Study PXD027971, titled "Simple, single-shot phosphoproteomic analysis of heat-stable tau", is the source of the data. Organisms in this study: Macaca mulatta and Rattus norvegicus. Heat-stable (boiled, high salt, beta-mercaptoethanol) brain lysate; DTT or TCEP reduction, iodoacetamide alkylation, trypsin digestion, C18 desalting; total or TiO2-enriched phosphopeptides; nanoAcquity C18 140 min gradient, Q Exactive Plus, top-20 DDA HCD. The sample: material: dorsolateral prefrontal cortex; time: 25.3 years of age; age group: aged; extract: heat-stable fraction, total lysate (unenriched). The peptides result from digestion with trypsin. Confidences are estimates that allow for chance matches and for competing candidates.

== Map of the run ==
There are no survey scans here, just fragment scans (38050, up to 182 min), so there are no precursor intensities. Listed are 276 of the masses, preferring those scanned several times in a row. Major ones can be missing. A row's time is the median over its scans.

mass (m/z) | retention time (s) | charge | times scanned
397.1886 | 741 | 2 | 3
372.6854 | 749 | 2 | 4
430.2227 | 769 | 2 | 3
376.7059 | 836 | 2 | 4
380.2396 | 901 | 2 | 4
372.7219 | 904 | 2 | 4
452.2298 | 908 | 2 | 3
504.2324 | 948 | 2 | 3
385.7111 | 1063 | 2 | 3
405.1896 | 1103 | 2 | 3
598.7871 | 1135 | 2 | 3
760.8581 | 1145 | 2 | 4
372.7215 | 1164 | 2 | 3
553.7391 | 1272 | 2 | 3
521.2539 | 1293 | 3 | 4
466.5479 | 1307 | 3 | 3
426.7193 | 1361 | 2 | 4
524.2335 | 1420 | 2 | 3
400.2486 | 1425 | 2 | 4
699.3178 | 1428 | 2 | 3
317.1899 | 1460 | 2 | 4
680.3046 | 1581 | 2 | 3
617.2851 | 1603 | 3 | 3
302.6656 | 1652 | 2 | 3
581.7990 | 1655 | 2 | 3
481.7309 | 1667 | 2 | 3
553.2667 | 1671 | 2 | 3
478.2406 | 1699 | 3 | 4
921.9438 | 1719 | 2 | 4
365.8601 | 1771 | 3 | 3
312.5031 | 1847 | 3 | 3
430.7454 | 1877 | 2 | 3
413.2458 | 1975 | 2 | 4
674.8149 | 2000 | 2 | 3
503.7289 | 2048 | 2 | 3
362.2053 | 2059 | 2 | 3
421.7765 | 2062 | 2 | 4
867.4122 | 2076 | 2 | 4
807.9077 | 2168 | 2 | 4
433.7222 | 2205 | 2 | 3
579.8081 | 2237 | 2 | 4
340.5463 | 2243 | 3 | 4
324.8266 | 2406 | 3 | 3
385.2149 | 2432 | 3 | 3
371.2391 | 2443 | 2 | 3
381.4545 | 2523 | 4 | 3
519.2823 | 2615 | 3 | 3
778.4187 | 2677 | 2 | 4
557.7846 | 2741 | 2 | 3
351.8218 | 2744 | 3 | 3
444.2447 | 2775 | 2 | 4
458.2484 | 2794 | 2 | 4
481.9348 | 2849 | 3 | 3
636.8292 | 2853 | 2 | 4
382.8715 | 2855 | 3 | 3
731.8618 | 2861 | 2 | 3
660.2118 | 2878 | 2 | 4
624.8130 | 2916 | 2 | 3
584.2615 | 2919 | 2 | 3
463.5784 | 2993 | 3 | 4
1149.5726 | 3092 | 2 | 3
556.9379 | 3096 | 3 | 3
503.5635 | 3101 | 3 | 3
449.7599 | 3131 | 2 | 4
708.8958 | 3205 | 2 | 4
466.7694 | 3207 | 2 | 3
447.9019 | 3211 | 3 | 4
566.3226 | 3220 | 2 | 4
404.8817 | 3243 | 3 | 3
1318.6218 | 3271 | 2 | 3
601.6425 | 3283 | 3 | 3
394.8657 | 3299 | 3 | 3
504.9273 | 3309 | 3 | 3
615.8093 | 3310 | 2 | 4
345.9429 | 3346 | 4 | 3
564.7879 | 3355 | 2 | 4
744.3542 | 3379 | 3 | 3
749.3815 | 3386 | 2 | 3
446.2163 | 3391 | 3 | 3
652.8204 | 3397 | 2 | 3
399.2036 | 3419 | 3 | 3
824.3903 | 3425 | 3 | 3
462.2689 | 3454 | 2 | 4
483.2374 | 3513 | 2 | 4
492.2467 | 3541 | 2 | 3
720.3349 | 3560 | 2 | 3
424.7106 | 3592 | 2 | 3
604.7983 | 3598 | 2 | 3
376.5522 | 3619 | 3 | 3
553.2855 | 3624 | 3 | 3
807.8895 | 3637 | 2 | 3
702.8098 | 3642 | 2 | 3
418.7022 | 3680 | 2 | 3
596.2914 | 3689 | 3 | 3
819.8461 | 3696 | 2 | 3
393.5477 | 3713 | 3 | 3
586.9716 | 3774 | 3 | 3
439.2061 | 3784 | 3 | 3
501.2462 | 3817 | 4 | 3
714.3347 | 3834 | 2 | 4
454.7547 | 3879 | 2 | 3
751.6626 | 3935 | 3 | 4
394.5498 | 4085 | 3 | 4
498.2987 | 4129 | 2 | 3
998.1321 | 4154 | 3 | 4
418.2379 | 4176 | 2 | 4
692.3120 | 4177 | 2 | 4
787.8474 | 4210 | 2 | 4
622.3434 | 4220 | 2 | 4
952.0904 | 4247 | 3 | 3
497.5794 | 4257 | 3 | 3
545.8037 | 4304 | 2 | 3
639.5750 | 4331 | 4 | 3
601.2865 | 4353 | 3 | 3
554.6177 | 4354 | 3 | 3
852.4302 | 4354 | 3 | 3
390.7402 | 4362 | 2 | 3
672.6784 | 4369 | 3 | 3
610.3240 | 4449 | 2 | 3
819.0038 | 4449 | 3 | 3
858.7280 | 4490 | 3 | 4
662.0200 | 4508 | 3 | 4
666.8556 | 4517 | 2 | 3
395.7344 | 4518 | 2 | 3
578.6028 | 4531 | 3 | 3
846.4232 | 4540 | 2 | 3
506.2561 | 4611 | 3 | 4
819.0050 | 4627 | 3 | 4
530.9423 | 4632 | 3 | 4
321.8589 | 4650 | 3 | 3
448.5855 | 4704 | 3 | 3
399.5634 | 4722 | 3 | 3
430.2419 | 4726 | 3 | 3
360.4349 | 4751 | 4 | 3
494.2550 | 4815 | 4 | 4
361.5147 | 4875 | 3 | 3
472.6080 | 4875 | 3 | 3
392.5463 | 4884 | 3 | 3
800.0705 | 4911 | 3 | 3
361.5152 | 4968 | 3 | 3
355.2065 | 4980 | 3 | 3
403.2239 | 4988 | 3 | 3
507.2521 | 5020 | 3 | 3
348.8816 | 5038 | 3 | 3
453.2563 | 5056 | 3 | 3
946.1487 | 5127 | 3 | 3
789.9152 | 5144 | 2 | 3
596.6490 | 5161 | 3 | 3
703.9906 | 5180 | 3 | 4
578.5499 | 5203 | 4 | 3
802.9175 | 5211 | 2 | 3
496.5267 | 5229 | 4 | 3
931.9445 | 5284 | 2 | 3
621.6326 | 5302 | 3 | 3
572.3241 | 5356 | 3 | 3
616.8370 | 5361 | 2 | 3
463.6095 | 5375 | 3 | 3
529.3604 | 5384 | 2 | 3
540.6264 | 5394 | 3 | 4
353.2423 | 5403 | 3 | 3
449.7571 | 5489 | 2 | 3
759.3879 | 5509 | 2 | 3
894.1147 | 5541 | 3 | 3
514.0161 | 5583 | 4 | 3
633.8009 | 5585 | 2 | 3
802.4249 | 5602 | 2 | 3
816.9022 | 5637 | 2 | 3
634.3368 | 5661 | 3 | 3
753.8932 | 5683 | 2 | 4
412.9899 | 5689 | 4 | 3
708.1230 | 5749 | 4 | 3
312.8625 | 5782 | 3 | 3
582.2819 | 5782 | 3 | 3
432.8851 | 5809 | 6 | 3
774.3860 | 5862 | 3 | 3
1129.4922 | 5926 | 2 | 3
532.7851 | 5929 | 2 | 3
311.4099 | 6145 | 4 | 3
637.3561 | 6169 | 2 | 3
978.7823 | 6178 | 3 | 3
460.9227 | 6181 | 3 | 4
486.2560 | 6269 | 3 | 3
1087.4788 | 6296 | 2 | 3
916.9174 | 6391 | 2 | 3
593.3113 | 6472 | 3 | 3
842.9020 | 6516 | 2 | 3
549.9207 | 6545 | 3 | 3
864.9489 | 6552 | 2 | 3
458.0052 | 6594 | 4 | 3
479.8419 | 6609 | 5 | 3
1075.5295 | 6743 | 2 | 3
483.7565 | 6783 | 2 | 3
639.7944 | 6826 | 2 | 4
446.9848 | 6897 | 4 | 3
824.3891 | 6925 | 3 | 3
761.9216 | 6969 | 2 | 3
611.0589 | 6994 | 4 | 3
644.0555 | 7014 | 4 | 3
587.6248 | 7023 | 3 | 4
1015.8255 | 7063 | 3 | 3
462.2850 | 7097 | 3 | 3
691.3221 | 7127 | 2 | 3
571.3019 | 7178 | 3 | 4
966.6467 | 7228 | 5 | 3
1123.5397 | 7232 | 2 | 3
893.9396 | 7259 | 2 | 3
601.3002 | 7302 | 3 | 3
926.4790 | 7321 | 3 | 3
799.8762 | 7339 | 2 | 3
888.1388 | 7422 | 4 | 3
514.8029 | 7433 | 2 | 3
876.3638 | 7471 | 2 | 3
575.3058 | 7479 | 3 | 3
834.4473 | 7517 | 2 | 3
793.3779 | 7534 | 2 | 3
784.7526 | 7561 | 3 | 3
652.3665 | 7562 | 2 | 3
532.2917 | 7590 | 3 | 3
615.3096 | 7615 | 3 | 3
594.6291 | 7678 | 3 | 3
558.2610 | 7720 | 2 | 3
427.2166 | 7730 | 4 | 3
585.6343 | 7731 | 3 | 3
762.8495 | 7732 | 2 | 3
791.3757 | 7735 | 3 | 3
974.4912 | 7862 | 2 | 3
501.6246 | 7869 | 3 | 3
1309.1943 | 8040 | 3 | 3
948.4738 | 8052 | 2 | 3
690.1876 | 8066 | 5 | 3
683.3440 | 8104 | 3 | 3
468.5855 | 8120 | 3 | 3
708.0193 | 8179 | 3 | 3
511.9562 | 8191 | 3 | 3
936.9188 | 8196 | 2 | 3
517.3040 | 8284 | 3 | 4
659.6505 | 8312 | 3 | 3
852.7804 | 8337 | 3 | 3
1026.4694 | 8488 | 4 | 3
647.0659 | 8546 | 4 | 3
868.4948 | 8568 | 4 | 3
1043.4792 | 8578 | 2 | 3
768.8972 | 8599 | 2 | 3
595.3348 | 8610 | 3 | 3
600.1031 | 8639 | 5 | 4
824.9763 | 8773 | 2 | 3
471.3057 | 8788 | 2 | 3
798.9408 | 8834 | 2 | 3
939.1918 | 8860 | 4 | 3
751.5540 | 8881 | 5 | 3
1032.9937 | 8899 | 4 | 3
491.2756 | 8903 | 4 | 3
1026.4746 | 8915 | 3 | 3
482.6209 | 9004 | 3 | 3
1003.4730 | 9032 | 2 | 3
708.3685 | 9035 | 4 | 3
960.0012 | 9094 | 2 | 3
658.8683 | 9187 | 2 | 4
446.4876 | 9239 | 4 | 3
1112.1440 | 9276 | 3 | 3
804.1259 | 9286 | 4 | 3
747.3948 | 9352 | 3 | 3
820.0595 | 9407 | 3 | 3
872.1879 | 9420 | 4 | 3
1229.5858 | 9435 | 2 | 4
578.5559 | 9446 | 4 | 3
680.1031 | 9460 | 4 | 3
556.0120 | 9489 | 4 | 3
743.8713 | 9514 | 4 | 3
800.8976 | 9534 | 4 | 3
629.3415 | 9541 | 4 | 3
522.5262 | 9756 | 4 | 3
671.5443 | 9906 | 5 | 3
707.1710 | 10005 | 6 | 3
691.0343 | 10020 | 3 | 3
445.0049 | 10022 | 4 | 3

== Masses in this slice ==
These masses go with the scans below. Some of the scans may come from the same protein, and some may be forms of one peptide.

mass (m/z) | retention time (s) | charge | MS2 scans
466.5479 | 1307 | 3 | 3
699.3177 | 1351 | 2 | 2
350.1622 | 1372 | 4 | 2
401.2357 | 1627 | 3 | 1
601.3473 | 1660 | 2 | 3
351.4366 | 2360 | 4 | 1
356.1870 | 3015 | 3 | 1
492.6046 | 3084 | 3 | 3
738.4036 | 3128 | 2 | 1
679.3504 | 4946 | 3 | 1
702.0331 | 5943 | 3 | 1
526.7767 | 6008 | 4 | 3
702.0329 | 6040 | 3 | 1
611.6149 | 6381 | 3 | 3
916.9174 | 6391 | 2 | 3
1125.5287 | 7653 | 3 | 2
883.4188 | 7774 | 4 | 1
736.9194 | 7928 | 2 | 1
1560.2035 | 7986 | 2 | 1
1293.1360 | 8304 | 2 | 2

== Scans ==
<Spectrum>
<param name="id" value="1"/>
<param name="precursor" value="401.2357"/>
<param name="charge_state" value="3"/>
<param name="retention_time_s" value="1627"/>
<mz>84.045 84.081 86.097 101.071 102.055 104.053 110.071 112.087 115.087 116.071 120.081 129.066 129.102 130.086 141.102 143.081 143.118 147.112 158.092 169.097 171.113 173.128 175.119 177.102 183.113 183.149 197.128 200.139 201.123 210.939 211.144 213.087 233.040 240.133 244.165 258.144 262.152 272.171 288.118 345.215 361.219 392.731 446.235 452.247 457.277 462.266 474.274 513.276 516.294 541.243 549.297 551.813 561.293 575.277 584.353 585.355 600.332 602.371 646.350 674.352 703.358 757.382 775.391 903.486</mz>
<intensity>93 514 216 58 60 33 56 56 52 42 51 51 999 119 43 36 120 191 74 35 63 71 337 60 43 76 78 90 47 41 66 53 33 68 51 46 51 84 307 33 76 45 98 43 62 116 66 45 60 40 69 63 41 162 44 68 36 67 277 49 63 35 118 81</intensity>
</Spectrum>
Explained peaks:
84.045: imm. E-H2O
84.081: imm. K-NH3
102.055: imm. E
112.087: imm. R-NH3
141.102: b3-H2O++
143.118: a2+
158.092: y1-NH3+
171.113: b2+
175.119: y1+
262.152: y2+
361.219: y3+
452.247: y8++
457.277: internal AKKE
462.266: y4+
516.294: y9++
549.297: y5+
551.813: y10++
646.350: y6+
757.382: y7-H2O+
775.391: y7+
903.486: y8+
Interpretation: VAKKEPSTVSR
Assignment confidence: near certain, 99%
Source protein: Microtubule-associated protein (EGK_04746, G7N8T0)

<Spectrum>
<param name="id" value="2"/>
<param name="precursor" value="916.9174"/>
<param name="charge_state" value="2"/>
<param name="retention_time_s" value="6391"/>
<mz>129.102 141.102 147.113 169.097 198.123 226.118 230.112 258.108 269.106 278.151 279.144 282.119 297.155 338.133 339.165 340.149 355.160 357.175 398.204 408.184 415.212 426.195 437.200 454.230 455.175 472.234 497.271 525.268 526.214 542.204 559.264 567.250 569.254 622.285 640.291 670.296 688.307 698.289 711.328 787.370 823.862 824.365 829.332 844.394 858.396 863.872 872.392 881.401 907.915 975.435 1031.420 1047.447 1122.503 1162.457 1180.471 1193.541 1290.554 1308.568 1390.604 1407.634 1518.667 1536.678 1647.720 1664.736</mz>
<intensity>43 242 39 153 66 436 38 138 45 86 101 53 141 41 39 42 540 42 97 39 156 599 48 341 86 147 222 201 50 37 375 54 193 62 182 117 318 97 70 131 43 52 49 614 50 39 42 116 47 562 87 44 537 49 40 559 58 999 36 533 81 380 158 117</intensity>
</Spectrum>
Explained peaks:
129.102: y1-H2O+
141.102: a2+
147.113: y1+
169.097: b2+
198.123: internal PQ-CO
226.118: internal PQ
230.112: internal QE-CO
258.108: internal QE
269.106: internal HM
278.151: y2+
279.144: b3-H2O+
282.119: internal SGH
297.155: b3+
339.165: internal QEV-H2O
355.160: internal PQE
357.175: internal QEV
398.204: a4+
408.184: b4-H2O+
415.212: y3+
426.195: b4+
454.230: internal PQEV
472.234: y4+
497.271: a5+
525.268: b5+
559.264: y5+
569.254: internal PQEVD
622.285: b6-H2O+
640.291: b6+
670.296: y6-H2O+
688.307: y6+
711.328: b7+
787.370: y7+
823.862: y15-H2O++
824.365: y15-NH3++
844.394: y8+
858.396: b8+
872.392: y16-H2O++
881.401: y16++
907.915: precursor-H2O++
975.435: y9+
1122.503: y10+
1193.541: y11+
1290.554: y12-H2O+
1308.568: y12+
1390.604: y13-NH3+
1407.634: y13+
1518.667: y14-H2O+
1536.678: y14+
1647.720: y15-NH3+
1664.736: y15+
Interpretation: APQEVDAFMGVESGHMK
Assignment confidence: near certain, 99%
Source protein: Microtubule-associated protein (EGK_04746, G7N8T0)

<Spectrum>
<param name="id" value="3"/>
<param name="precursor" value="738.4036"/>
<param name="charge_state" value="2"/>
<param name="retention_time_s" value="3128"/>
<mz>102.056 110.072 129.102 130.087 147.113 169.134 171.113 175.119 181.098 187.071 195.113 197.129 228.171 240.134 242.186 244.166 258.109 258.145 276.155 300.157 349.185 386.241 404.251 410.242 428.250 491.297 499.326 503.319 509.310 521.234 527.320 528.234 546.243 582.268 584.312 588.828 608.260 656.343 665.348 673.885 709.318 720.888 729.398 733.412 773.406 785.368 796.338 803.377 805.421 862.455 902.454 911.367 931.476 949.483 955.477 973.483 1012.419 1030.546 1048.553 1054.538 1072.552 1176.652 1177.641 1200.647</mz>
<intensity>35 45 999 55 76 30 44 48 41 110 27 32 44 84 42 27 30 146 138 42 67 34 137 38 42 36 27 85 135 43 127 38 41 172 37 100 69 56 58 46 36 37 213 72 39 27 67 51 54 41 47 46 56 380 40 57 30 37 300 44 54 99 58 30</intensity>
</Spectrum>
Explained peaks:
102.056: a1+
129.102: y1-H2O+
130.087: y1-NH3+
147.113: y1+
171.113: internal GI
187.071: b2+
228.171: internal KV
242.186: internal IK
258.145: y2-H2O+
276.155: y2+
300.157: b3+
386.241: y3-H2O+
404.251: y3+
410.242: b4-H2O+
428.250: b4+
499.326: a5+
503.319: y4+
509.310: b5-H2O+
527.320: b5+
588.828: y10++
656.343: b12-H2O++
665.348: b12++
673.885: y12++
729.398: precursor-H2O++
733.412: y6+
862.455: y7+
931.476: y8-H2O+
949.483: y8+
955.477: b9-H2O+
973.483: b9+
1030.546: y9-H2O+
1048.553: y9+
1054.538: b10-H2O+
1072.552: b10+
1176.652: y10+
1200.647: b11+
Interpretation: EGIKVSETEVKEK
Assignment confidence: near certain, 99%
Source protein: Microtubule-associated protein (EGK_04746, G7N8T0)
Probably mixed in: QEKPAEKPAETPVATSPTATDSTSGDSSR, charge 4, m/z 737.11; its peaks: y1+ 175.119, b2+ 258.109, y3+ 349.185, y5+ 521.234, y6+ 608.260, y9+ 911.367, y10+ 1012.419

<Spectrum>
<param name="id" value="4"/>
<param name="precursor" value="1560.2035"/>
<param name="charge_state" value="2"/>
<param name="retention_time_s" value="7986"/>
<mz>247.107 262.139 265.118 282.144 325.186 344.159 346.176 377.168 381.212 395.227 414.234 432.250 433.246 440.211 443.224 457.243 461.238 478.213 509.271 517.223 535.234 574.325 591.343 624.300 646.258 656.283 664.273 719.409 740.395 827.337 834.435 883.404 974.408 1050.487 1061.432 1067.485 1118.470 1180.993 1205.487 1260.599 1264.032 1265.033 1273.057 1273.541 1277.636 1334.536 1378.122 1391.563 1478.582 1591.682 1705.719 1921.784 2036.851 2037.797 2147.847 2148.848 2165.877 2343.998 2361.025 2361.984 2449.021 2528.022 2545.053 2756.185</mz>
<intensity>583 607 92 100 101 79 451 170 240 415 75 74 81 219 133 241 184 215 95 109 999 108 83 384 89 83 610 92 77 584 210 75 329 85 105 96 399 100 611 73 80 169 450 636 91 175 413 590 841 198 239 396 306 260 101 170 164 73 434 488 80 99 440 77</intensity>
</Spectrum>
Explained peaks:
247.107: b2-H2O+
262.139: y2+
265.118: b2+
282.144: internal PSP
325.186: internal PVQ
346.176: b3-H2O+
377.168: y3+
381.212: internal PSPV
395.227: internal PLPS
433.246: a4+
440.211: internal PVQD
443.224: b4-H2O+
461.238: b4+
478.213: y4+
509.271: internal PSPVQ
517.223: y5-H2O+
535.234: y5+
574.325: b5+
624.300: internal PSPVQD
646.258: y6-H2O+
656.283: internal PVQDSE
664.273: y6+
740.395: b7-H2O+
827.337: y7+
974.408: y8+
1061.432: y9+
1118.470: y10+
1180.993: y22++
1205.487: y11+
1264.032: y24-H2O++
1273.057: y24++
1334.536: y12+
1378.122: y26++
1391.563: y13+
1478.582: y14+
1591.682: y15+
1705.719: y16+
1921.784: y18+
2036.851: y19+
2147.847: y20-NH3+
2148.848: y20-NH3+ M+1
2343.998: y22-NH3+
2361.025: y22+
2528.022: y24-NH3+
2545.053: y24+
Interpretation: YTVPLPSPVQDSENLSGESGSFYEGTDDK at M+1
Assignment confidence: very likely, 90%
Source protein: Microtubule-associated protein (EGK_04746, G7N8T0)

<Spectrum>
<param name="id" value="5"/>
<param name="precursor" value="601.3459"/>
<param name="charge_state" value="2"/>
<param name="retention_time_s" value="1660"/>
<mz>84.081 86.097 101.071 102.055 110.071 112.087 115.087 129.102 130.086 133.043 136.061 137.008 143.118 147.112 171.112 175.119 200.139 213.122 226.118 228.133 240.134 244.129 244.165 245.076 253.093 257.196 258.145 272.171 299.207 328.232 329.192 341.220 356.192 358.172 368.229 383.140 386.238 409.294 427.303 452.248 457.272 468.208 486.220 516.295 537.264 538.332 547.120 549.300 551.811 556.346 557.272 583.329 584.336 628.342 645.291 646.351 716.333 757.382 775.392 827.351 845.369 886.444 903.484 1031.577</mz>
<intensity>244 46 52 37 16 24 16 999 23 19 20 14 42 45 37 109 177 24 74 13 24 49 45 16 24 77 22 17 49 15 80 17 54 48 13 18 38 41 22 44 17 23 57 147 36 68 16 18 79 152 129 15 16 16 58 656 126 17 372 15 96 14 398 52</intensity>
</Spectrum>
Same neutral mass as scan 1, in a different charge state. Recurring here: that scan's y1+, y5+, y6+, y7+, y8+, y8++, y9++ and y10++.
Explained peaks:
84.081: imm. K-NH3
102.055: imm. E
112.087: imm. R-NH3
143.118: a2+
171.112: b2+
175.119: y1+
200.139: internal AK
240.134: internal KE-H2O
257.196: internal KK
258.145: internal KE
299.207: b3+
328.232: internal AKK
368.229: internal KKE-H2O
386.238: internal KKE
409.294: b4-H2O+
427.303: b4+
452.248: y8++
516.295: y9++
538.332: b5-H2O+
549.300: y5+
551.811: y10++
556.346: b5+
628.342: y6-H2O+
646.351: y6+
757.382: y7-H2O+
775.392: y7+
903.484: y8+
1031.577: y9+
Interpretation: VAKKEPSTVSR
Assignment confidence: near certain, 99%
Source protein: Microtubule-associated protein (EGK_04746, G7N8T0)

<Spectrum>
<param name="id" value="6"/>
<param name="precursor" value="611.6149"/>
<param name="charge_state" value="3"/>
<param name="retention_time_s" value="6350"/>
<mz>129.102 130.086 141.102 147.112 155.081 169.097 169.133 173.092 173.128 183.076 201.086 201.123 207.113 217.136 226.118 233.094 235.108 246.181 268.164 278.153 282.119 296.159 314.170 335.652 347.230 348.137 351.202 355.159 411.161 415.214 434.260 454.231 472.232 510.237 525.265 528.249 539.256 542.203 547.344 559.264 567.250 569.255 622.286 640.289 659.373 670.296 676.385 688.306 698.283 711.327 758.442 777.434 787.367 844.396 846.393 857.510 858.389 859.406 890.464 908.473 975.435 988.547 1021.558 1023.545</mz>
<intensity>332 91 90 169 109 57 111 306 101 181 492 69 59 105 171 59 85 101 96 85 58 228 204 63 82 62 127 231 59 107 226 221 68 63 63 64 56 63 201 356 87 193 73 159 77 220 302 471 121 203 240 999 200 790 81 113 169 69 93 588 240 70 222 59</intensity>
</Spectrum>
Same neutral mass as scan 2, in a different charge state. Shared peaks include that scan's y2+, y3+, y4+, y5+, y6+, y7+, y8+ and y9+.
Explained peaks:
129.102: y1-H2O+
130.086: y1-NH3+
141.102: a2+
147.112: y1+
169.097: b2+
278.153: y2+
282.119: internal SGH
335.652: y6-H2O++
355.159: internal PQE
411.161: internal ESGH
415.214: y3+
454.231: internal PQEV
472.232: y4+
525.265: b5+
559.264: y5+
569.255: internal PQEVD
622.286: b6-H2O+
640.289: b6+
670.296: y6-H2O+
688.306: y6+
711.327: b7+
787.367: y7+
844.396: y8+
858.389: b8+
975.435: y9+
Interpretation: APQEVDAFMGVESGHMK
Assignment confidence: near certain, 99%
Source protein: Microtubule-associated protein (EGK_04746, G7N8T0)

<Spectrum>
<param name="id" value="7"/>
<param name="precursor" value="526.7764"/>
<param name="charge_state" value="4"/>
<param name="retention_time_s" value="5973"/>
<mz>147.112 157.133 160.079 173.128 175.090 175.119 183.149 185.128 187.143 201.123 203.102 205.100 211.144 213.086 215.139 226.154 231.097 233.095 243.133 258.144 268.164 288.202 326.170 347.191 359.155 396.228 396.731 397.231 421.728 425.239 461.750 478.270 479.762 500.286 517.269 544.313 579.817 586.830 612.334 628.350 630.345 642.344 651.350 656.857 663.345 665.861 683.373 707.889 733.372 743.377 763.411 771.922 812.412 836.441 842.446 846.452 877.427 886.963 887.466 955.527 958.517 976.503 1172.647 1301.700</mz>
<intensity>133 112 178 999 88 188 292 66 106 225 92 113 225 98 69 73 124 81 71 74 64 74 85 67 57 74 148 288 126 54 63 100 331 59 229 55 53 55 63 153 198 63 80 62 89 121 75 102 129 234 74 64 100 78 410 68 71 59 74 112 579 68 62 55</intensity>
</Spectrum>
Explained peaks:
147.112: y1+
173.128: a2+
201.123: b2+
258.144: y2-H2O+
347.191: y3+
359.155: internal TEQ
479.762: y8++
586.830: y10++
612.334: internal PKEEK
642.344: y11-H2O++
651.350: y11++
683.373: internal PKEEKA
707.889: y12++
733.372: y6+
763.411: y13-NH3++
771.922: y13++
836.441: y14++
886.963: y15++
887.466: y15++ M+1
958.517: y8+
1172.647: y10+
1301.700: y11+
Interpretation: SIMTEQLETIPKEEKAEK
Assignment confidence: near certain, 99%
Source protein: Microtubule-associated protein (EGK_04746, G7N8T0)

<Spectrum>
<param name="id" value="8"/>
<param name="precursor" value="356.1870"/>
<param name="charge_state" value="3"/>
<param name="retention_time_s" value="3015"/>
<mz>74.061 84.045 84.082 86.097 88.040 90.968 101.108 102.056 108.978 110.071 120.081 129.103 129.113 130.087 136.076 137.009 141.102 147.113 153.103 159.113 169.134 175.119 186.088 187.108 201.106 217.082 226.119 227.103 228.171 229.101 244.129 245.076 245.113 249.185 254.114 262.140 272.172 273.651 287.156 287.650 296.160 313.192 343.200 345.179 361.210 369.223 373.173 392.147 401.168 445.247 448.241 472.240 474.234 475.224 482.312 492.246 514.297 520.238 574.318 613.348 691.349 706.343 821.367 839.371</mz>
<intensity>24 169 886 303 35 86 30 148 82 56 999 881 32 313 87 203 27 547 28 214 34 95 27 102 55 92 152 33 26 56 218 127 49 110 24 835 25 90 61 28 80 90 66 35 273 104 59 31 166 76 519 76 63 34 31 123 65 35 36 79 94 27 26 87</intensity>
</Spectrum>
Explained peaks:
74.061: y1++
84.045: imm. E-H2O
84.082: imm. K-NH3
88.040: imm. D
101.108: imm. K
102.056: imm. E
120.081: imm. F
129.103: y1-H2O+
130.087: y1-NH3+
147.113: y1+
159.113: internal SV-CO
187.108: internal SV
217.082: internal DE-CO
228.171: b2+
244.129: y2-H2O+
245.076: internal DE
245.113: y2-NH3+
262.140: y2+
343.200: b3+
361.210: y3+
373.173: internal KDE
392.147: internal DEF
448.241: y4+
472.240: b4+
520.238: internal KDEF
706.343: b6+
821.367: y7-H2O+
839.371: y7+
Interpretation: VKDEFSVDK
Assignment confidence: near certain, 99%
Source protein: Microtubule-associated protein (EGK_04746, G7N8T0)

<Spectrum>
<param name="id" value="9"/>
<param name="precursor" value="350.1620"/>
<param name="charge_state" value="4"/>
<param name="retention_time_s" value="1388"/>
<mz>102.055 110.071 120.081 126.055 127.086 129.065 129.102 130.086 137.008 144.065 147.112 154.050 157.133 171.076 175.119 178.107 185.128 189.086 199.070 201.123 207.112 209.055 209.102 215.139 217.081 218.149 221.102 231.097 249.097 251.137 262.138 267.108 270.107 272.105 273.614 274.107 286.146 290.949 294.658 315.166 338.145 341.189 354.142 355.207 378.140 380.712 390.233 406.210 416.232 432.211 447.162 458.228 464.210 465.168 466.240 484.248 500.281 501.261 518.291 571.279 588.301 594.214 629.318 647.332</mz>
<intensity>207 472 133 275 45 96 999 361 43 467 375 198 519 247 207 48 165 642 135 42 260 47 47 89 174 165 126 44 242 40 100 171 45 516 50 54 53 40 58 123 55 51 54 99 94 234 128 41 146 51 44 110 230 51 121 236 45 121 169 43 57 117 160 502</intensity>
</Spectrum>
Explained peaks:
102.055: imm. E
110.071: imm. H
129.102: y1-H2O+
130.086: y1-NH3+
147.112: y1+
178.107: y3++
189.086: a2+
199.070: b2-H2O+
201.123: y2-NH3+
217.081: b2+
218.149: y2+
338.145: internal EHA
341.189: y6-H2O++
354.142: internal HTD
355.207: y3+
432.211: internal TDSK
458.228: y8++
465.168: b4-H2O+
466.240: y4-H2O+
484.248: y4+
Interpretation: SEEHTDSKEHAK
Assignment confidence: near certain, 99%
Source protein: Microtubule-associated protein (EGK_04746, G7N8T0)

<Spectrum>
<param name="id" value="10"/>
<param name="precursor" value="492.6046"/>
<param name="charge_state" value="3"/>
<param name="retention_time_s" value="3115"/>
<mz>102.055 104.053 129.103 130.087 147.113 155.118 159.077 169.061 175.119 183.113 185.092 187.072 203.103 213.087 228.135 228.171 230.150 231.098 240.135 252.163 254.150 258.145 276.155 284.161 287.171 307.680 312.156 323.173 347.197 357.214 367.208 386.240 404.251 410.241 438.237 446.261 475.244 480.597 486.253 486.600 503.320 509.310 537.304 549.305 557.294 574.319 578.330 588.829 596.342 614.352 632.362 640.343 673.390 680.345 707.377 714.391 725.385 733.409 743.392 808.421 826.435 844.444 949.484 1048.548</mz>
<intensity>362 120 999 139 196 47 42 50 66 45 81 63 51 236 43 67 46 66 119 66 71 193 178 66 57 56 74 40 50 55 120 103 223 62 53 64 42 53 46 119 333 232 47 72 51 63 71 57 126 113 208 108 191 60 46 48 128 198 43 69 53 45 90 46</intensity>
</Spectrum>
Same neutral mass as scan 3, at another charge and at about the same time. Shared peaks include that scan's y1+, y2+, y3+, y4+, y6+, y8+, y9+ and y10++.
Explained peaks:
102.055: a1+
129.103: y1-H2O+
130.087: y1-NH3+
147.113: y1+
159.077: a2+
169.061: b2-H2O+
187.072: b2+
203.103: internal ET-CO
213.087: internal ET-H2O
228.171: internal KV
231.098: internal ET
252.163: y4++
258.145: y2-H2O+
276.155: y2+
307.680: b6++
357.214: internal EVK
367.208: y6++
386.240: y3-H2O+
404.251: y3+
410.241: b4-H2O+
475.244: y8++
486.253: internal EVKE
486.600: precursor-H2O+++
503.320: y4+
509.310: b5-H2O+
588.829: y10++
596.342: b6-H2O+
614.352: b6+
632.362: y5+
725.385: b7-H2O+
733.409: y6+
743.392: b7+
826.435: b8-H2O+
844.444: b8+
949.484: y8+
1048.548: y9+
Interpretation: EGIKVSETEVKEK
Assignment confidence: near certain, 99%
Source protein: Microtubule-associated protein (EGK_04746, G7N8T0)

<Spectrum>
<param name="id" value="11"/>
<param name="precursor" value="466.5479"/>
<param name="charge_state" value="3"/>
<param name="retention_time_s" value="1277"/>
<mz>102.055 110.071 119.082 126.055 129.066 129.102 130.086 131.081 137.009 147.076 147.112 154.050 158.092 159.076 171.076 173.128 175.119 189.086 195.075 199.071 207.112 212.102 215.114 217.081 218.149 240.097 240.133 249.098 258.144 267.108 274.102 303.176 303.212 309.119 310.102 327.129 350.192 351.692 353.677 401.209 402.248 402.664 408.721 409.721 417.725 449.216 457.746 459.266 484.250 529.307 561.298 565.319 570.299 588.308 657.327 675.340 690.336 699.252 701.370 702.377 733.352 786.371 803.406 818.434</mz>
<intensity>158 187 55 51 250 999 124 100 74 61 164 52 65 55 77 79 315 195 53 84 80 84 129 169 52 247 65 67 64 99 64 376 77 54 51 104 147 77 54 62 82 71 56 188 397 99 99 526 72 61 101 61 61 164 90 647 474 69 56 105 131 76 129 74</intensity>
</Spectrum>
Same neutral mass as scan 9, in a different charge state, but 2 min earlier. The peaks in common include scan 9's b2+, y1+, y2+ and y4+.
Explained peaks:
102.055: imm. E
110.071: imm. H
129.102: y1-H2O+
130.086: y1-NH3+
147.112: y1+
189.086: a2+
199.071: b2-H2O+
217.081: b2+
218.149: y2+
350.192: y6++
484.250: y4+
699.252: b6+
Interpretation: SEEHTDSKEHAK
Assignment confidence: very likely, 90%
Source protein: Microtubule-associated protein (EGK_04746, G7N8T0)

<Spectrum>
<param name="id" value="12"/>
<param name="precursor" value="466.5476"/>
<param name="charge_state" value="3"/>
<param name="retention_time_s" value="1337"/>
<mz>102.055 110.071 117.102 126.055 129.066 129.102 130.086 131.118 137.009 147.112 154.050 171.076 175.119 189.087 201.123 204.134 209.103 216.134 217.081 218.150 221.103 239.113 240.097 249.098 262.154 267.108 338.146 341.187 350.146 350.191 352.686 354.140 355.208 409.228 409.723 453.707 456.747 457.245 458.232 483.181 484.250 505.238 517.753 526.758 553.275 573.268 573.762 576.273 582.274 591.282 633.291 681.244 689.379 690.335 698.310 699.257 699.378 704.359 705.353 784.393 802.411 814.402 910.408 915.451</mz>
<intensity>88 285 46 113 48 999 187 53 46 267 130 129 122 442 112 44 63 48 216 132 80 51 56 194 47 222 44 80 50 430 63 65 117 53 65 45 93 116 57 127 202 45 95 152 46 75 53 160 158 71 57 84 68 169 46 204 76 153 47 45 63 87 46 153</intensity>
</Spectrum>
The same precursor as scan 11. Recurring here: scan 11's b2+, b6+, y1+, y2+, y4+ and y6++.
Explained peaks:
102.055: imm. E
110.071: imm. H
129.102: y1-H2O+
130.086: y1-NH3+
147.112: y1+
189.087: a2+
201.123: y2-NH3+
209.103: internal HA
216.134: internal SK
217.081: b2+
218.150: y2+
221.103: internal HT-H2O
239.113: internal HT
249.098: internal EH-H2O
267.108: internal EH
338.146: internal EHA
341.187: y6-H2O++
350.191: y6++
354.140: internal HTD
355.208: y3+
458.232: y8++
483.181: b4+
484.250: y4+
517.753: y9-H2O++
526.758: y9++
582.274: y10-H2O++
591.282: y10++
681.244: b6-H2O+
699.257: b6+
699.378: y6+
814.402: y7+
915.451: y8+
Interpretation: SEEHTDSKEHAK
Assignment confidence: near certain, 99%
Source protein: Microtubule-associated protein (EGK_04746, G7N8T0)

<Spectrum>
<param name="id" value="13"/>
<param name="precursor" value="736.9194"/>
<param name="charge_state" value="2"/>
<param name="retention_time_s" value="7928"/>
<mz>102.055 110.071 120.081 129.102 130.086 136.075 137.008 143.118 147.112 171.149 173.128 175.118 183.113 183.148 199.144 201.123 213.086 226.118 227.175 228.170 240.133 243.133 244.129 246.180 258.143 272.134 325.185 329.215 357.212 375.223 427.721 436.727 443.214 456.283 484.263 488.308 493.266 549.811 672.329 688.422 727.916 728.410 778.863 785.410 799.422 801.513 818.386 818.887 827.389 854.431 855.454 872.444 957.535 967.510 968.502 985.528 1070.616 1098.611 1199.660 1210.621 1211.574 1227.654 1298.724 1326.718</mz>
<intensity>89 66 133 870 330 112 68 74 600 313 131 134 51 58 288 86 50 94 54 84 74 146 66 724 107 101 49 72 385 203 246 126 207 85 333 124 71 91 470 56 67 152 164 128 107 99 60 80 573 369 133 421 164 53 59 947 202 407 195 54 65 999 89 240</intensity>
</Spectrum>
Explained peaks:
102.055: imm. E
129.102: y1-H2O+
130.086: y1-NH3+
147.112: y1+
173.128: internal LS-CO
183.113: internal LS-H2O
201.123: internal LS
227.175: internal LI
228.170: y2-H2O+
243.133: internal IE
246.180: y2+
272.134: b2+
357.212: y3-H2O+
375.223: y3+
427.721: b8-H2O++
436.727: b8++
484.263: b9-H2O++
488.308: y4+
493.266: b9++
549.811: b10++
672.329: b6+
688.422: y6+
727.916: precursor-H2O++
728.410: precursor-NH3++
785.410: b7+
854.431: b8-H2O+
872.444: b8+
957.535: a9+
967.510: b9-H2O+
968.502: b9-NH3+
985.528: b9+
1070.616: a10+
1098.611: b10+
1199.660: a11+
1210.621: b11-NH3+
1227.654: b11+
1298.724: y12-H2O+
1326.718: b12+
Interpretation: RDLATDLSLIEVK
Assignment confidence: near certain, 99%
Source protein: Microtubule-associated protein (EGK_04746, G7N8T0)

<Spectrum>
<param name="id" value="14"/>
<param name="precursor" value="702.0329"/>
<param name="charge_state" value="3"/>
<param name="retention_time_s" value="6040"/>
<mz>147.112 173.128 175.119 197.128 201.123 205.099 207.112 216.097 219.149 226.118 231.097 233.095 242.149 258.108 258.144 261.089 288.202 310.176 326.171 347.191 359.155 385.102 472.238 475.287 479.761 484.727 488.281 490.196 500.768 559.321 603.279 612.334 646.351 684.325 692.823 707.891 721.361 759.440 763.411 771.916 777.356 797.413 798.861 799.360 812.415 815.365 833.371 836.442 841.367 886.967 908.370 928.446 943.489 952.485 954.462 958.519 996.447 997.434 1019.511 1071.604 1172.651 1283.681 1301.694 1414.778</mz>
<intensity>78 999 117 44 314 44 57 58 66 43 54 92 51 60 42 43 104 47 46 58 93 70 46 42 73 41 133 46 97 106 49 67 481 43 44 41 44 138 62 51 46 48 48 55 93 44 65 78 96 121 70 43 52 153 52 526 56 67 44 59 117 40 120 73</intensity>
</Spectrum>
Same neutral mass as scan 7, at another charge. Recurring here: that scan's y8+, y8++, y10+, y11+, y12++, y13++, y14++ and y15++.
Explained peaks:
147.112: y1+
173.128: a2+
201.123: b2+
205.099: internal MT-CO
231.097: internal TE
233.095: internal MT
242.149: internal QL
258.108: internal EQ
258.144: y2-H2O+
347.191: y3+
359.155: internal TEQ
472.238: internal TEQL
475.287: y4+
479.761: y8++
490.196: internal MTEQ
612.334: internal PKEEK
707.891: y12++
763.411: y13-NH3++
771.916: y13++
836.442: y14++
886.967: y15++
943.489: y16-H2O++
952.485: y16++
958.519: y8+
1071.604: y9+
1172.651: y10+
1283.681: y11-H2O+
1301.694: y11+
1414.778: y12+
Interpretation: SIMTEQLETIPKEEKAEK
Assignment confidence: near certain, 99%
Source protein: Microtubule-associated protein (EGK_04746, G7N8T0)

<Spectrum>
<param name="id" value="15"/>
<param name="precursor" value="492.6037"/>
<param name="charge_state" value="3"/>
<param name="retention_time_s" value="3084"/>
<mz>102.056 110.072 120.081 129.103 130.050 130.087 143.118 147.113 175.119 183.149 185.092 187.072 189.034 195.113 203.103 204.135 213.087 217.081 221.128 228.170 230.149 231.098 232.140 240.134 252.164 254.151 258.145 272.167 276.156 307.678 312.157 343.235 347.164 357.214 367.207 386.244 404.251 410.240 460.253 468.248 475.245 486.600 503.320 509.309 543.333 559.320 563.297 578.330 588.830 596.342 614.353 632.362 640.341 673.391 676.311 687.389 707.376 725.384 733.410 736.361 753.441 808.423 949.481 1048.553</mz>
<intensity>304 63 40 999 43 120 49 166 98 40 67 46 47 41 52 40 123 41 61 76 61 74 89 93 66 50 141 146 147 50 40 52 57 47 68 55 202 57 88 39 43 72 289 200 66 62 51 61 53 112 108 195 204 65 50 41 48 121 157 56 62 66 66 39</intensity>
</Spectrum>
The same precursor as scan 10. The peaks in common include that scan's y4++, y5+, y6+, y6++, y8+, y8++, y9+ and y10++.
Explained peaks:
102.056: a1+
129.103: y1-H2O+
130.087: y1-NH3+
147.113: y1+
187.072: b2+
203.103: internal ET-CO
213.087: internal ET-H2O
217.081: internal SE
228.170: internal KV
231.098: internal ET
252.164: y4++
258.145: y2-H2O+
276.156: y2+
307.678: b6++
357.214: internal EVK
367.207: y6++
386.244: y3-H2O+
404.251: y3+
410.240: b4-H2O+
475.245: y8++
486.600: precursor-H2O+++
503.320: y4+
509.309: b5-H2O+
588.830: y10++
596.342: b6-H2O+
614.353: b6+
632.362: y5+
725.384: b7-H2O+
733.410: y6+
949.481: y8+
1048.553: y9+
Interpretation: EGIKVSETEVKEK
Assignment confidence: near certain, 99%
Source protein: Microtubule-associated protein (EGK_04746, G7N8T0)

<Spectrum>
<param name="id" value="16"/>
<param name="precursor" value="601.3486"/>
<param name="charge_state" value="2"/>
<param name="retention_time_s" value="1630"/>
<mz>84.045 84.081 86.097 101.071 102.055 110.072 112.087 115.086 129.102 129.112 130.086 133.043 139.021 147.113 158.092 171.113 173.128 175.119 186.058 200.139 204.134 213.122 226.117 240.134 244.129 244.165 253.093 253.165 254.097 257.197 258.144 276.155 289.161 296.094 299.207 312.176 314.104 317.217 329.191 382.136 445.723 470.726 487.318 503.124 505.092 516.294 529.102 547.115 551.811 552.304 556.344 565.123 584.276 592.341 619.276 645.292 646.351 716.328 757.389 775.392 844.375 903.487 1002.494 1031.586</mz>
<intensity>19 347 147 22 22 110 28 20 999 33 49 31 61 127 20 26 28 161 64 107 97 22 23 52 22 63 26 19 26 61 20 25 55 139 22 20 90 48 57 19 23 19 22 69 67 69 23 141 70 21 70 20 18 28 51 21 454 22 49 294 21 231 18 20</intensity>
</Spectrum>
Same neutral mass as scan 1, in a different charge state and at about the same time. The peaks in common include that scan's b2+, y1+, y6+, y7+, y8+, y9++ and y10++.
Explained peaks:
84.045: imm. E-H2O
84.081: imm. K-NH3
102.055: imm. E
112.087: imm. R-NH3
129.112: imm. R
158.092: y1-NH3+
171.113: b2+
175.119: y1+
299.207: b3+
516.294: y9++
551.811: y10++
556.344: b5+
592.341: precursor-H2O++
646.351: y6+
757.389: y7-H2O+
775.392: y7+
903.487: y8+
1031.586: y9+
Interpretation: VAKKEPSTVSR
Assignment confidence: near certain, 99%
Source protein: Microtubule-associated protein (EGK_04746, G7N8T0)

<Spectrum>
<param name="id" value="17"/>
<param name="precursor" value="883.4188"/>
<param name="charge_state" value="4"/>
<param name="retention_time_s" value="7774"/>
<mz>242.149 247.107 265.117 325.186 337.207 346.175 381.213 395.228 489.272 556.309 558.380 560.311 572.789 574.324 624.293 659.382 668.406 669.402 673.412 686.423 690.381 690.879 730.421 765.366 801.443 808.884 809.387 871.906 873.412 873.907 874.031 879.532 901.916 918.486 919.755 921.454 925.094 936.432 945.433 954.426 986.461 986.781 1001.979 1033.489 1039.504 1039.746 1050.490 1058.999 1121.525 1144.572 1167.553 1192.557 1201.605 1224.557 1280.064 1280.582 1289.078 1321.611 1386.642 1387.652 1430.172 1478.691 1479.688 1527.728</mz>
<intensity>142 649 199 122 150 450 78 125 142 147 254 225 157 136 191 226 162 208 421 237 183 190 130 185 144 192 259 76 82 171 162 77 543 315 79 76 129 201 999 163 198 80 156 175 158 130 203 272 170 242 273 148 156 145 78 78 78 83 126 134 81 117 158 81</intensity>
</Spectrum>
Explained peaks:
247.107: b2-H2O+
265.117: b2+
325.186: internal PVQ
337.207: y5++
346.175: b3-H2O+
381.213: internal PSPV
395.228: internal PLPS
556.309: b5-H2O+
558.380: y4+
574.324: b5+
673.412: y5+
765.366: y13++
808.884: y14++
809.387: y14++ M+1
873.412: y15++
873.907: y15++ M+1
901.916: y16++
936.432: y17-H2O++
945.433: y17++
1001.979: y18++
1050.490: y19-NH3++
1058.999: y19++
1224.557: y22++
1280.064: y23-NH3++
1386.642: y25++
1430.172: y26++
1478.691: y27++
1527.728: b14+
Interpretation: YTVPLPSPVQDSENLSGESGSFYEGTDDKVRR at M+1
Assignment confidence: very likely, 85%
Source protein: Microtubule-associated protein (EGK_04746, G7N8T0)

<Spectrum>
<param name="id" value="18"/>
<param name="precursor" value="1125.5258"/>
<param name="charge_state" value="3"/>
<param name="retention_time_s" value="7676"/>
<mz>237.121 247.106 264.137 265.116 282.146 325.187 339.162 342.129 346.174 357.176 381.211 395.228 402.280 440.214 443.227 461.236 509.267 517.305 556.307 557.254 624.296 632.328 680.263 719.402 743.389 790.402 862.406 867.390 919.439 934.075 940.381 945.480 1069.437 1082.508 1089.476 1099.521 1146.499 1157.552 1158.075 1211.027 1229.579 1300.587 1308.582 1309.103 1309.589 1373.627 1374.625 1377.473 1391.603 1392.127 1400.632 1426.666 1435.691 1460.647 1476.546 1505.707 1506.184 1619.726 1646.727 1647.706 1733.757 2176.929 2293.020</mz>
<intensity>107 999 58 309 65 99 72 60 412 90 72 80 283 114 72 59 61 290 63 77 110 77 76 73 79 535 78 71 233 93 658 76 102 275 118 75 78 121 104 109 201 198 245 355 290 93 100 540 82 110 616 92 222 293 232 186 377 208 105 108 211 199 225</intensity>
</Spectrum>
Explained peaks:
237.121: a2+
247.106: b2-H2O+
265.116: b2+
325.187: internal PVQ
339.162: internal ENL-H2O
346.174: b3-H2O+
357.176: internal ENL
381.211: internal PSPV
395.228: internal PLPS
402.280: y3+
440.214: internal PVQD
443.227: b4-H2O+
461.236: b4+
509.267: internal PSPVQ
517.305: y4+
556.307: b5-H2O+
624.296: internal PSPVQD
632.328: y5+
790.402: y7+
867.390: y16++
919.439: y8+
1082.508: y9+
1146.499: y21++
1229.579: y10+
1308.582: y24++
1373.627: y12+
1374.625: y12+ M+1
1391.603: y26-H2O++
1392.127: y26-NH3++
1400.632: y26++
1460.647: y13+
1505.707: y28++
1646.727: y15+
1733.757: y16+
2176.929: y20+
Interpretation: YTVPLPSPVQDSENLSGESGSFYEGTDDKVR at M+1
Assignment confidence: very likely, 90%
Source protein: Microtubule-associated protein (EGK_04746, G7N8T0)

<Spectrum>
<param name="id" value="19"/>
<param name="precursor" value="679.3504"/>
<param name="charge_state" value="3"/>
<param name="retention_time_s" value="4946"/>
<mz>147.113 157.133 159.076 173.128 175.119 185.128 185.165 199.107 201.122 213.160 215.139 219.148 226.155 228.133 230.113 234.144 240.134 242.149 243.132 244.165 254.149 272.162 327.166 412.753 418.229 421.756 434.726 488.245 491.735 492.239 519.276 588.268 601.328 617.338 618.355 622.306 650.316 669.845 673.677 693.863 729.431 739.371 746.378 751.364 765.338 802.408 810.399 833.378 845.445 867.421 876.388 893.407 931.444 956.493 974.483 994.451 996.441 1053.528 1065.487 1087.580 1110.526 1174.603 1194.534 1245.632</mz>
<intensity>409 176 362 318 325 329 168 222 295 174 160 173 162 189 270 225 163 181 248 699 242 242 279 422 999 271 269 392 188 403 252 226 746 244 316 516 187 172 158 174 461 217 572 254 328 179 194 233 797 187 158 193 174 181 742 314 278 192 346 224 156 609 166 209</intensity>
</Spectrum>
Explained peaks:
147.113: y1+
234.144: y2+
412.753: b7-H2O++
418.229: y4+
421.756: b7++
488.245: b4+
519.276: y5+
601.328: b5+
650.316: y6+
673.677: precursor-NH3+++
693.863: b12++
765.338: y7+
893.407: y8+
994.451: y9+
1065.487: y10+
1194.534: y11+
Interpretation: RTTELKLEATQDMTPSSK
Assignment confidence: near certain, 99%
Source protein: Microtubule-associated protein (EGK_04746, G7N8T0)

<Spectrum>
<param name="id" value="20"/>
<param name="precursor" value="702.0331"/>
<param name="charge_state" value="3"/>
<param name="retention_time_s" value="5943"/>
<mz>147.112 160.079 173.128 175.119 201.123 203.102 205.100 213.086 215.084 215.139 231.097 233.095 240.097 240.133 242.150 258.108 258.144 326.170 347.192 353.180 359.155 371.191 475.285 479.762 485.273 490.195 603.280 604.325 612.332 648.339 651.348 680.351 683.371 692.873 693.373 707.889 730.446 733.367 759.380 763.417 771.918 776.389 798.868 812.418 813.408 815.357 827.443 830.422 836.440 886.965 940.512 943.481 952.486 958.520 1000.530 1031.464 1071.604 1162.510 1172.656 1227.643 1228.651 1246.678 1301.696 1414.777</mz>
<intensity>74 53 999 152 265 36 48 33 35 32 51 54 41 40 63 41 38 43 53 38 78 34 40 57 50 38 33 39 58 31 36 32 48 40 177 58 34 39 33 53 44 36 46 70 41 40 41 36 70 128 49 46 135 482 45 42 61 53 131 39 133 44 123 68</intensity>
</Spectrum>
Same precursor as scan 14, but 2 min earlier. The peaks in common include that scan's y10+, y11+, y12+, y12++, y13++, y14++, y15++ and y16++.
Explained peaks:
147.112: y1+
173.128: a2+
201.123: b2+
203.102: internal TE-CO
205.100: internal MT-CO
213.086: internal TE-H2O
215.084: internal MT-H2O
215.139: internal TI
231.097: internal TE
233.095: internal MT
240.097: internal EQ-H2O
242.150: internal QL
258.108: internal EQ
258.144: y2-H2O+
347.192: y3+
353.180: internal EQL-H2O
359.155: internal TEQ
371.191: internal EQL
475.285: y4+
479.762: y8++
490.195: internal MTEQ
604.325: y5+
612.332: internal PKEEK
651.348: y11++
683.371: internal PKEEKA
707.889: y12++
733.367: y6+
763.417: y13-NH3++
771.918: y13++
827.443: y14-H2O++
836.440: y14++
886.965: y15++
940.512: y8-H2O+
943.481: y16-H2O++
952.486: y16++
958.520: y8+
1071.604: y9+
1172.656: y10+
1301.696: y11+
1414.777: y12+
Interpretation: SIMTEQLETIPKEEKAEK
Assignment confidence: near certain, 99%
Source protein: Microtubule-associated protein (EGK_04746, G7N8T0)

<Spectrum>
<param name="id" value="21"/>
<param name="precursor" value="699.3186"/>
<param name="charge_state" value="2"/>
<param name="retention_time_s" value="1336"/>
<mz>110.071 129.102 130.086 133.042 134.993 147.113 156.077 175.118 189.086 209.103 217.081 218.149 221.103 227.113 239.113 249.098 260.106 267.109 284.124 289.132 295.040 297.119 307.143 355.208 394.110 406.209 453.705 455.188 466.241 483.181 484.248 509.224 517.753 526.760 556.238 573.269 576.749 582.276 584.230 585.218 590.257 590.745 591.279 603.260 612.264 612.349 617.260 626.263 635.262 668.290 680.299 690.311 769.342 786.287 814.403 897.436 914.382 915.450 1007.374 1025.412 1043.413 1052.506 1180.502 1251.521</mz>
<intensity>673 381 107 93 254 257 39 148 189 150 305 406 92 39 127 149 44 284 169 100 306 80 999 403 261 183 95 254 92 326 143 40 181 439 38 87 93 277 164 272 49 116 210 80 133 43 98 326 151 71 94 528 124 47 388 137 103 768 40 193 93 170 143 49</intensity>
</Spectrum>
The same neutral mass as scan 11, at another charge. The peaks in common include that scan's b2+, y1+, y2+ and y4+.
Explained peaks:
110.071: imm. H
129.102: y1-H2O+
130.086: y1-NH3+
147.113: y1+
189.086: a2+
209.103: internal HA
217.081: b2+
218.149: y2+
221.103: internal HT-H2O
239.113: internal HT
249.098: internal EH-H2O
267.109: internal EH
355.208: y3+
455.188: a4+
466.241: y4-H2O+
483.181: b4+
484.248: y4+
517.753: y9-H2O++
526.760: y9++
556.238: a5+
582.276: y10-H2O++
584.230: b5+
590.745: b10++
591.279: y10++
612.349: y5+
617.260: b11-H2O++
626.263: b11++
690.311: precursor-H2O++
786.287: b7+
814.403: y7+
897.436: y8-H2O+
914.382: b8+
915.450: y8+
1025.412: b9-H2O+
1052.506: y9+
1251.521: b11+
Interpretation: SEEHTDSKEHAK
Assignment confidence: near certain, 99%
Source protein: Microtubule-associated protein (EGK_04746, G7N8T0)

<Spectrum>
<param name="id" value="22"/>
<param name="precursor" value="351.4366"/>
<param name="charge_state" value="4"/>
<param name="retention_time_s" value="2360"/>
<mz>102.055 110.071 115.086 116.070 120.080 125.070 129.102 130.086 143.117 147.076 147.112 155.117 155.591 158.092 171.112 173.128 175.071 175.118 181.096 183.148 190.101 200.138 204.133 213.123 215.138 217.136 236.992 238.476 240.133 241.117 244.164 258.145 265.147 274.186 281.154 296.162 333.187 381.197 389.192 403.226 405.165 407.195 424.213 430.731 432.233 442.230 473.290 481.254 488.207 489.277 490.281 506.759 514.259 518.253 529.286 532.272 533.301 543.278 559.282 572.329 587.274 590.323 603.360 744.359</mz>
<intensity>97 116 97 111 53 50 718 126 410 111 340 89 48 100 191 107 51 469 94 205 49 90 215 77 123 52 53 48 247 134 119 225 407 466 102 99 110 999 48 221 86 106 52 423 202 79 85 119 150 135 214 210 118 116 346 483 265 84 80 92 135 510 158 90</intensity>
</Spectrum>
Explained peaks:
102.055: imm. E
158.092: y1-NH3+
175.118: y1+
240.133: b2-H2O+
241.117: b2-NH3+
258.145: b2+
274.186: y2+
381.197: y6++
403.226: y3+
424.213: b4-H2O+
430.731: y7++
442.230: b4+
481.254: y8++
488.207: internal SRDE
518.253: y4+
543.278: b5+
744.359: y6-NH3+
Interpretation: KEPSTVSRDEVR
Assignment confidence: near certain, 99%
Source protein: Microtubule-associated protein (EGK_04746, G7N8T0)

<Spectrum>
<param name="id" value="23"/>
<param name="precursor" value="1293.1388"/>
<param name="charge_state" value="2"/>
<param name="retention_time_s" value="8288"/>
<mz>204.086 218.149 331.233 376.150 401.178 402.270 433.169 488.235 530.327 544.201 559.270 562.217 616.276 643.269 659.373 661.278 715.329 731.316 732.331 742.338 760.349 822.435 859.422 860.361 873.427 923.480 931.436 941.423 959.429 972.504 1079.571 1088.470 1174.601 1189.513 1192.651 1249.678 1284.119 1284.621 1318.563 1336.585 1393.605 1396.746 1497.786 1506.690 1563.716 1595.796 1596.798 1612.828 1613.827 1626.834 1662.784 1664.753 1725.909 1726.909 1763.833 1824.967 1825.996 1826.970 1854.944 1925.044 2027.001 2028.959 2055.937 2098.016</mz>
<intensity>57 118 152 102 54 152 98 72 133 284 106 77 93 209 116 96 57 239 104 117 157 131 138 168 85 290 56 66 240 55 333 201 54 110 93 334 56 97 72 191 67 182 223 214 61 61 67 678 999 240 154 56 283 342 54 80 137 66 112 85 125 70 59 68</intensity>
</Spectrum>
Explained peaks:
218.149: y2+
331.233: y3+
402.270: y4+
488.235: b4+
530.327: y5+
559.270: b5+
659.373: y6+
731.316: b7+
822.435: y7+
860.361: b8+
923.480: y8+
931.436: a9+
941.423: b9-H2O+
959.429: b9+
1079.571: y10+
1088.470: b10+
1189.513: b11+
1192.651: y11+
1249.678: y12+
1284.119: precursor-H2O++
1284.621: precursor-NH3++
1318.563: b12-H2O+
1336.585: b12+
1393.605: b13+
1396.746: y13+
1497.786: y14+
1506.690: b14+
1563.716: b15+
1626.834: y15+
1662.784: b16+
1725.909: y16+
1726.909: y16+ M+1
1763.833: b17+
1854.944: y17+
2027.001: y19+
2055.937: b19+
2098.016: y20+
Interpretation: KTEEAGDEVETFGLGVTYEQALAK
Assignment confidence: near certain, 99%
Source protein: Microtubule-associated protein (EGK_04746, G7N8T0)

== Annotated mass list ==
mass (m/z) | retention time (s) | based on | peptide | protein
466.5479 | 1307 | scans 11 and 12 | SEEHTDSKEHAK | Microtubule-associated protein (G7N8T0)
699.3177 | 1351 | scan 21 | SEEHTDSKEHAK | Microtubule-associated protein (G7N8T0)
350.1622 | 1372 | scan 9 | SEEHTDSKEHAK | Microtubule-associated protein (G7N8T0)
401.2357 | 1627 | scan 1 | VAKKEPSTVSR | Microtubule-associated protein (G7N8T0)
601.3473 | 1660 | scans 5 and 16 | VAKKEPSTVSR | Microtubule-associated protein (G7N8T0)
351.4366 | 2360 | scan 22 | KEPSTVSRDEVR | Microtubule-associated protein (G7N8T0)
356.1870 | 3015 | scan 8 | VKDEFSVDK | Microtubule-associated protein (G7N8T0)
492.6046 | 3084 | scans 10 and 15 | EGIKVSETEVKEK | Microtubule-associated protein (G7N8T0)
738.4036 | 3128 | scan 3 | EGIKVSETEVKEK | Microtubule-associated protein (G7N8T0)
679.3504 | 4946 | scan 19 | RTTELKLEATQDMTPSSK | Microtubule-associated protein (G7N8T0)
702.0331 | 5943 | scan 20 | SIMTEQLETIPKEEKAEK | Microtubule-associated protein (G7N8T0)
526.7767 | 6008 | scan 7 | SIMTEQLETIPKEEKAEK | Microtubule-associated protein (G7N8T0)
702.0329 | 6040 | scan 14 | SIMTEQLETIPKEEKAEK | Microtubule-associated protein (G7N8T0)
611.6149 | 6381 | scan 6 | APQEVDAFMGVESGHMK | Microtubule-associated protein (G7N8T0)
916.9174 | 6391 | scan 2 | APQEVDAFMGVESGHMK | Microtubule-associated protein (G7N8T0)
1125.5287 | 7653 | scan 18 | YTVPLPSPVQDSENLSGESGSFYEGTDDKVR at M+1 | Microtubule-associated protein (G7N8T0)
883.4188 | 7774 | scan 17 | YTVPLPSPVQDSENLSGESGSFYEGTDDKVRR at M+1 | Microtubule-associated protein (G7N8T0)
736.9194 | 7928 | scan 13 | RDLATDLSLIEVK | Microtubule-associated protein (G7N8T0)
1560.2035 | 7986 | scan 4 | YTVPLPSPVQDSENLSGESGSFYEGTDDK at M+1 | Microtubule-associated protein (G7N8T0)
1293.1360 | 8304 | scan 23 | KTEEAGDEVETFGLGVTYEQALAK | Microtubule-associated protein (G7N8T0)

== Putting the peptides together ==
- Scans 1, 2, 3, 4, 5, 6, 7, 8, 9, 10, 11, 12, 13, 14, 15, 16, 17, 18, 19, 20, 21, 22 and 23: 13 peptides of Microtubule-associated protein (EGK_04746, G7N8T0). These scans cover residues 875-918, 925-933, 967-1002, 1066-1113, 1398-1415 and 1445-1459 of its 1827 residues.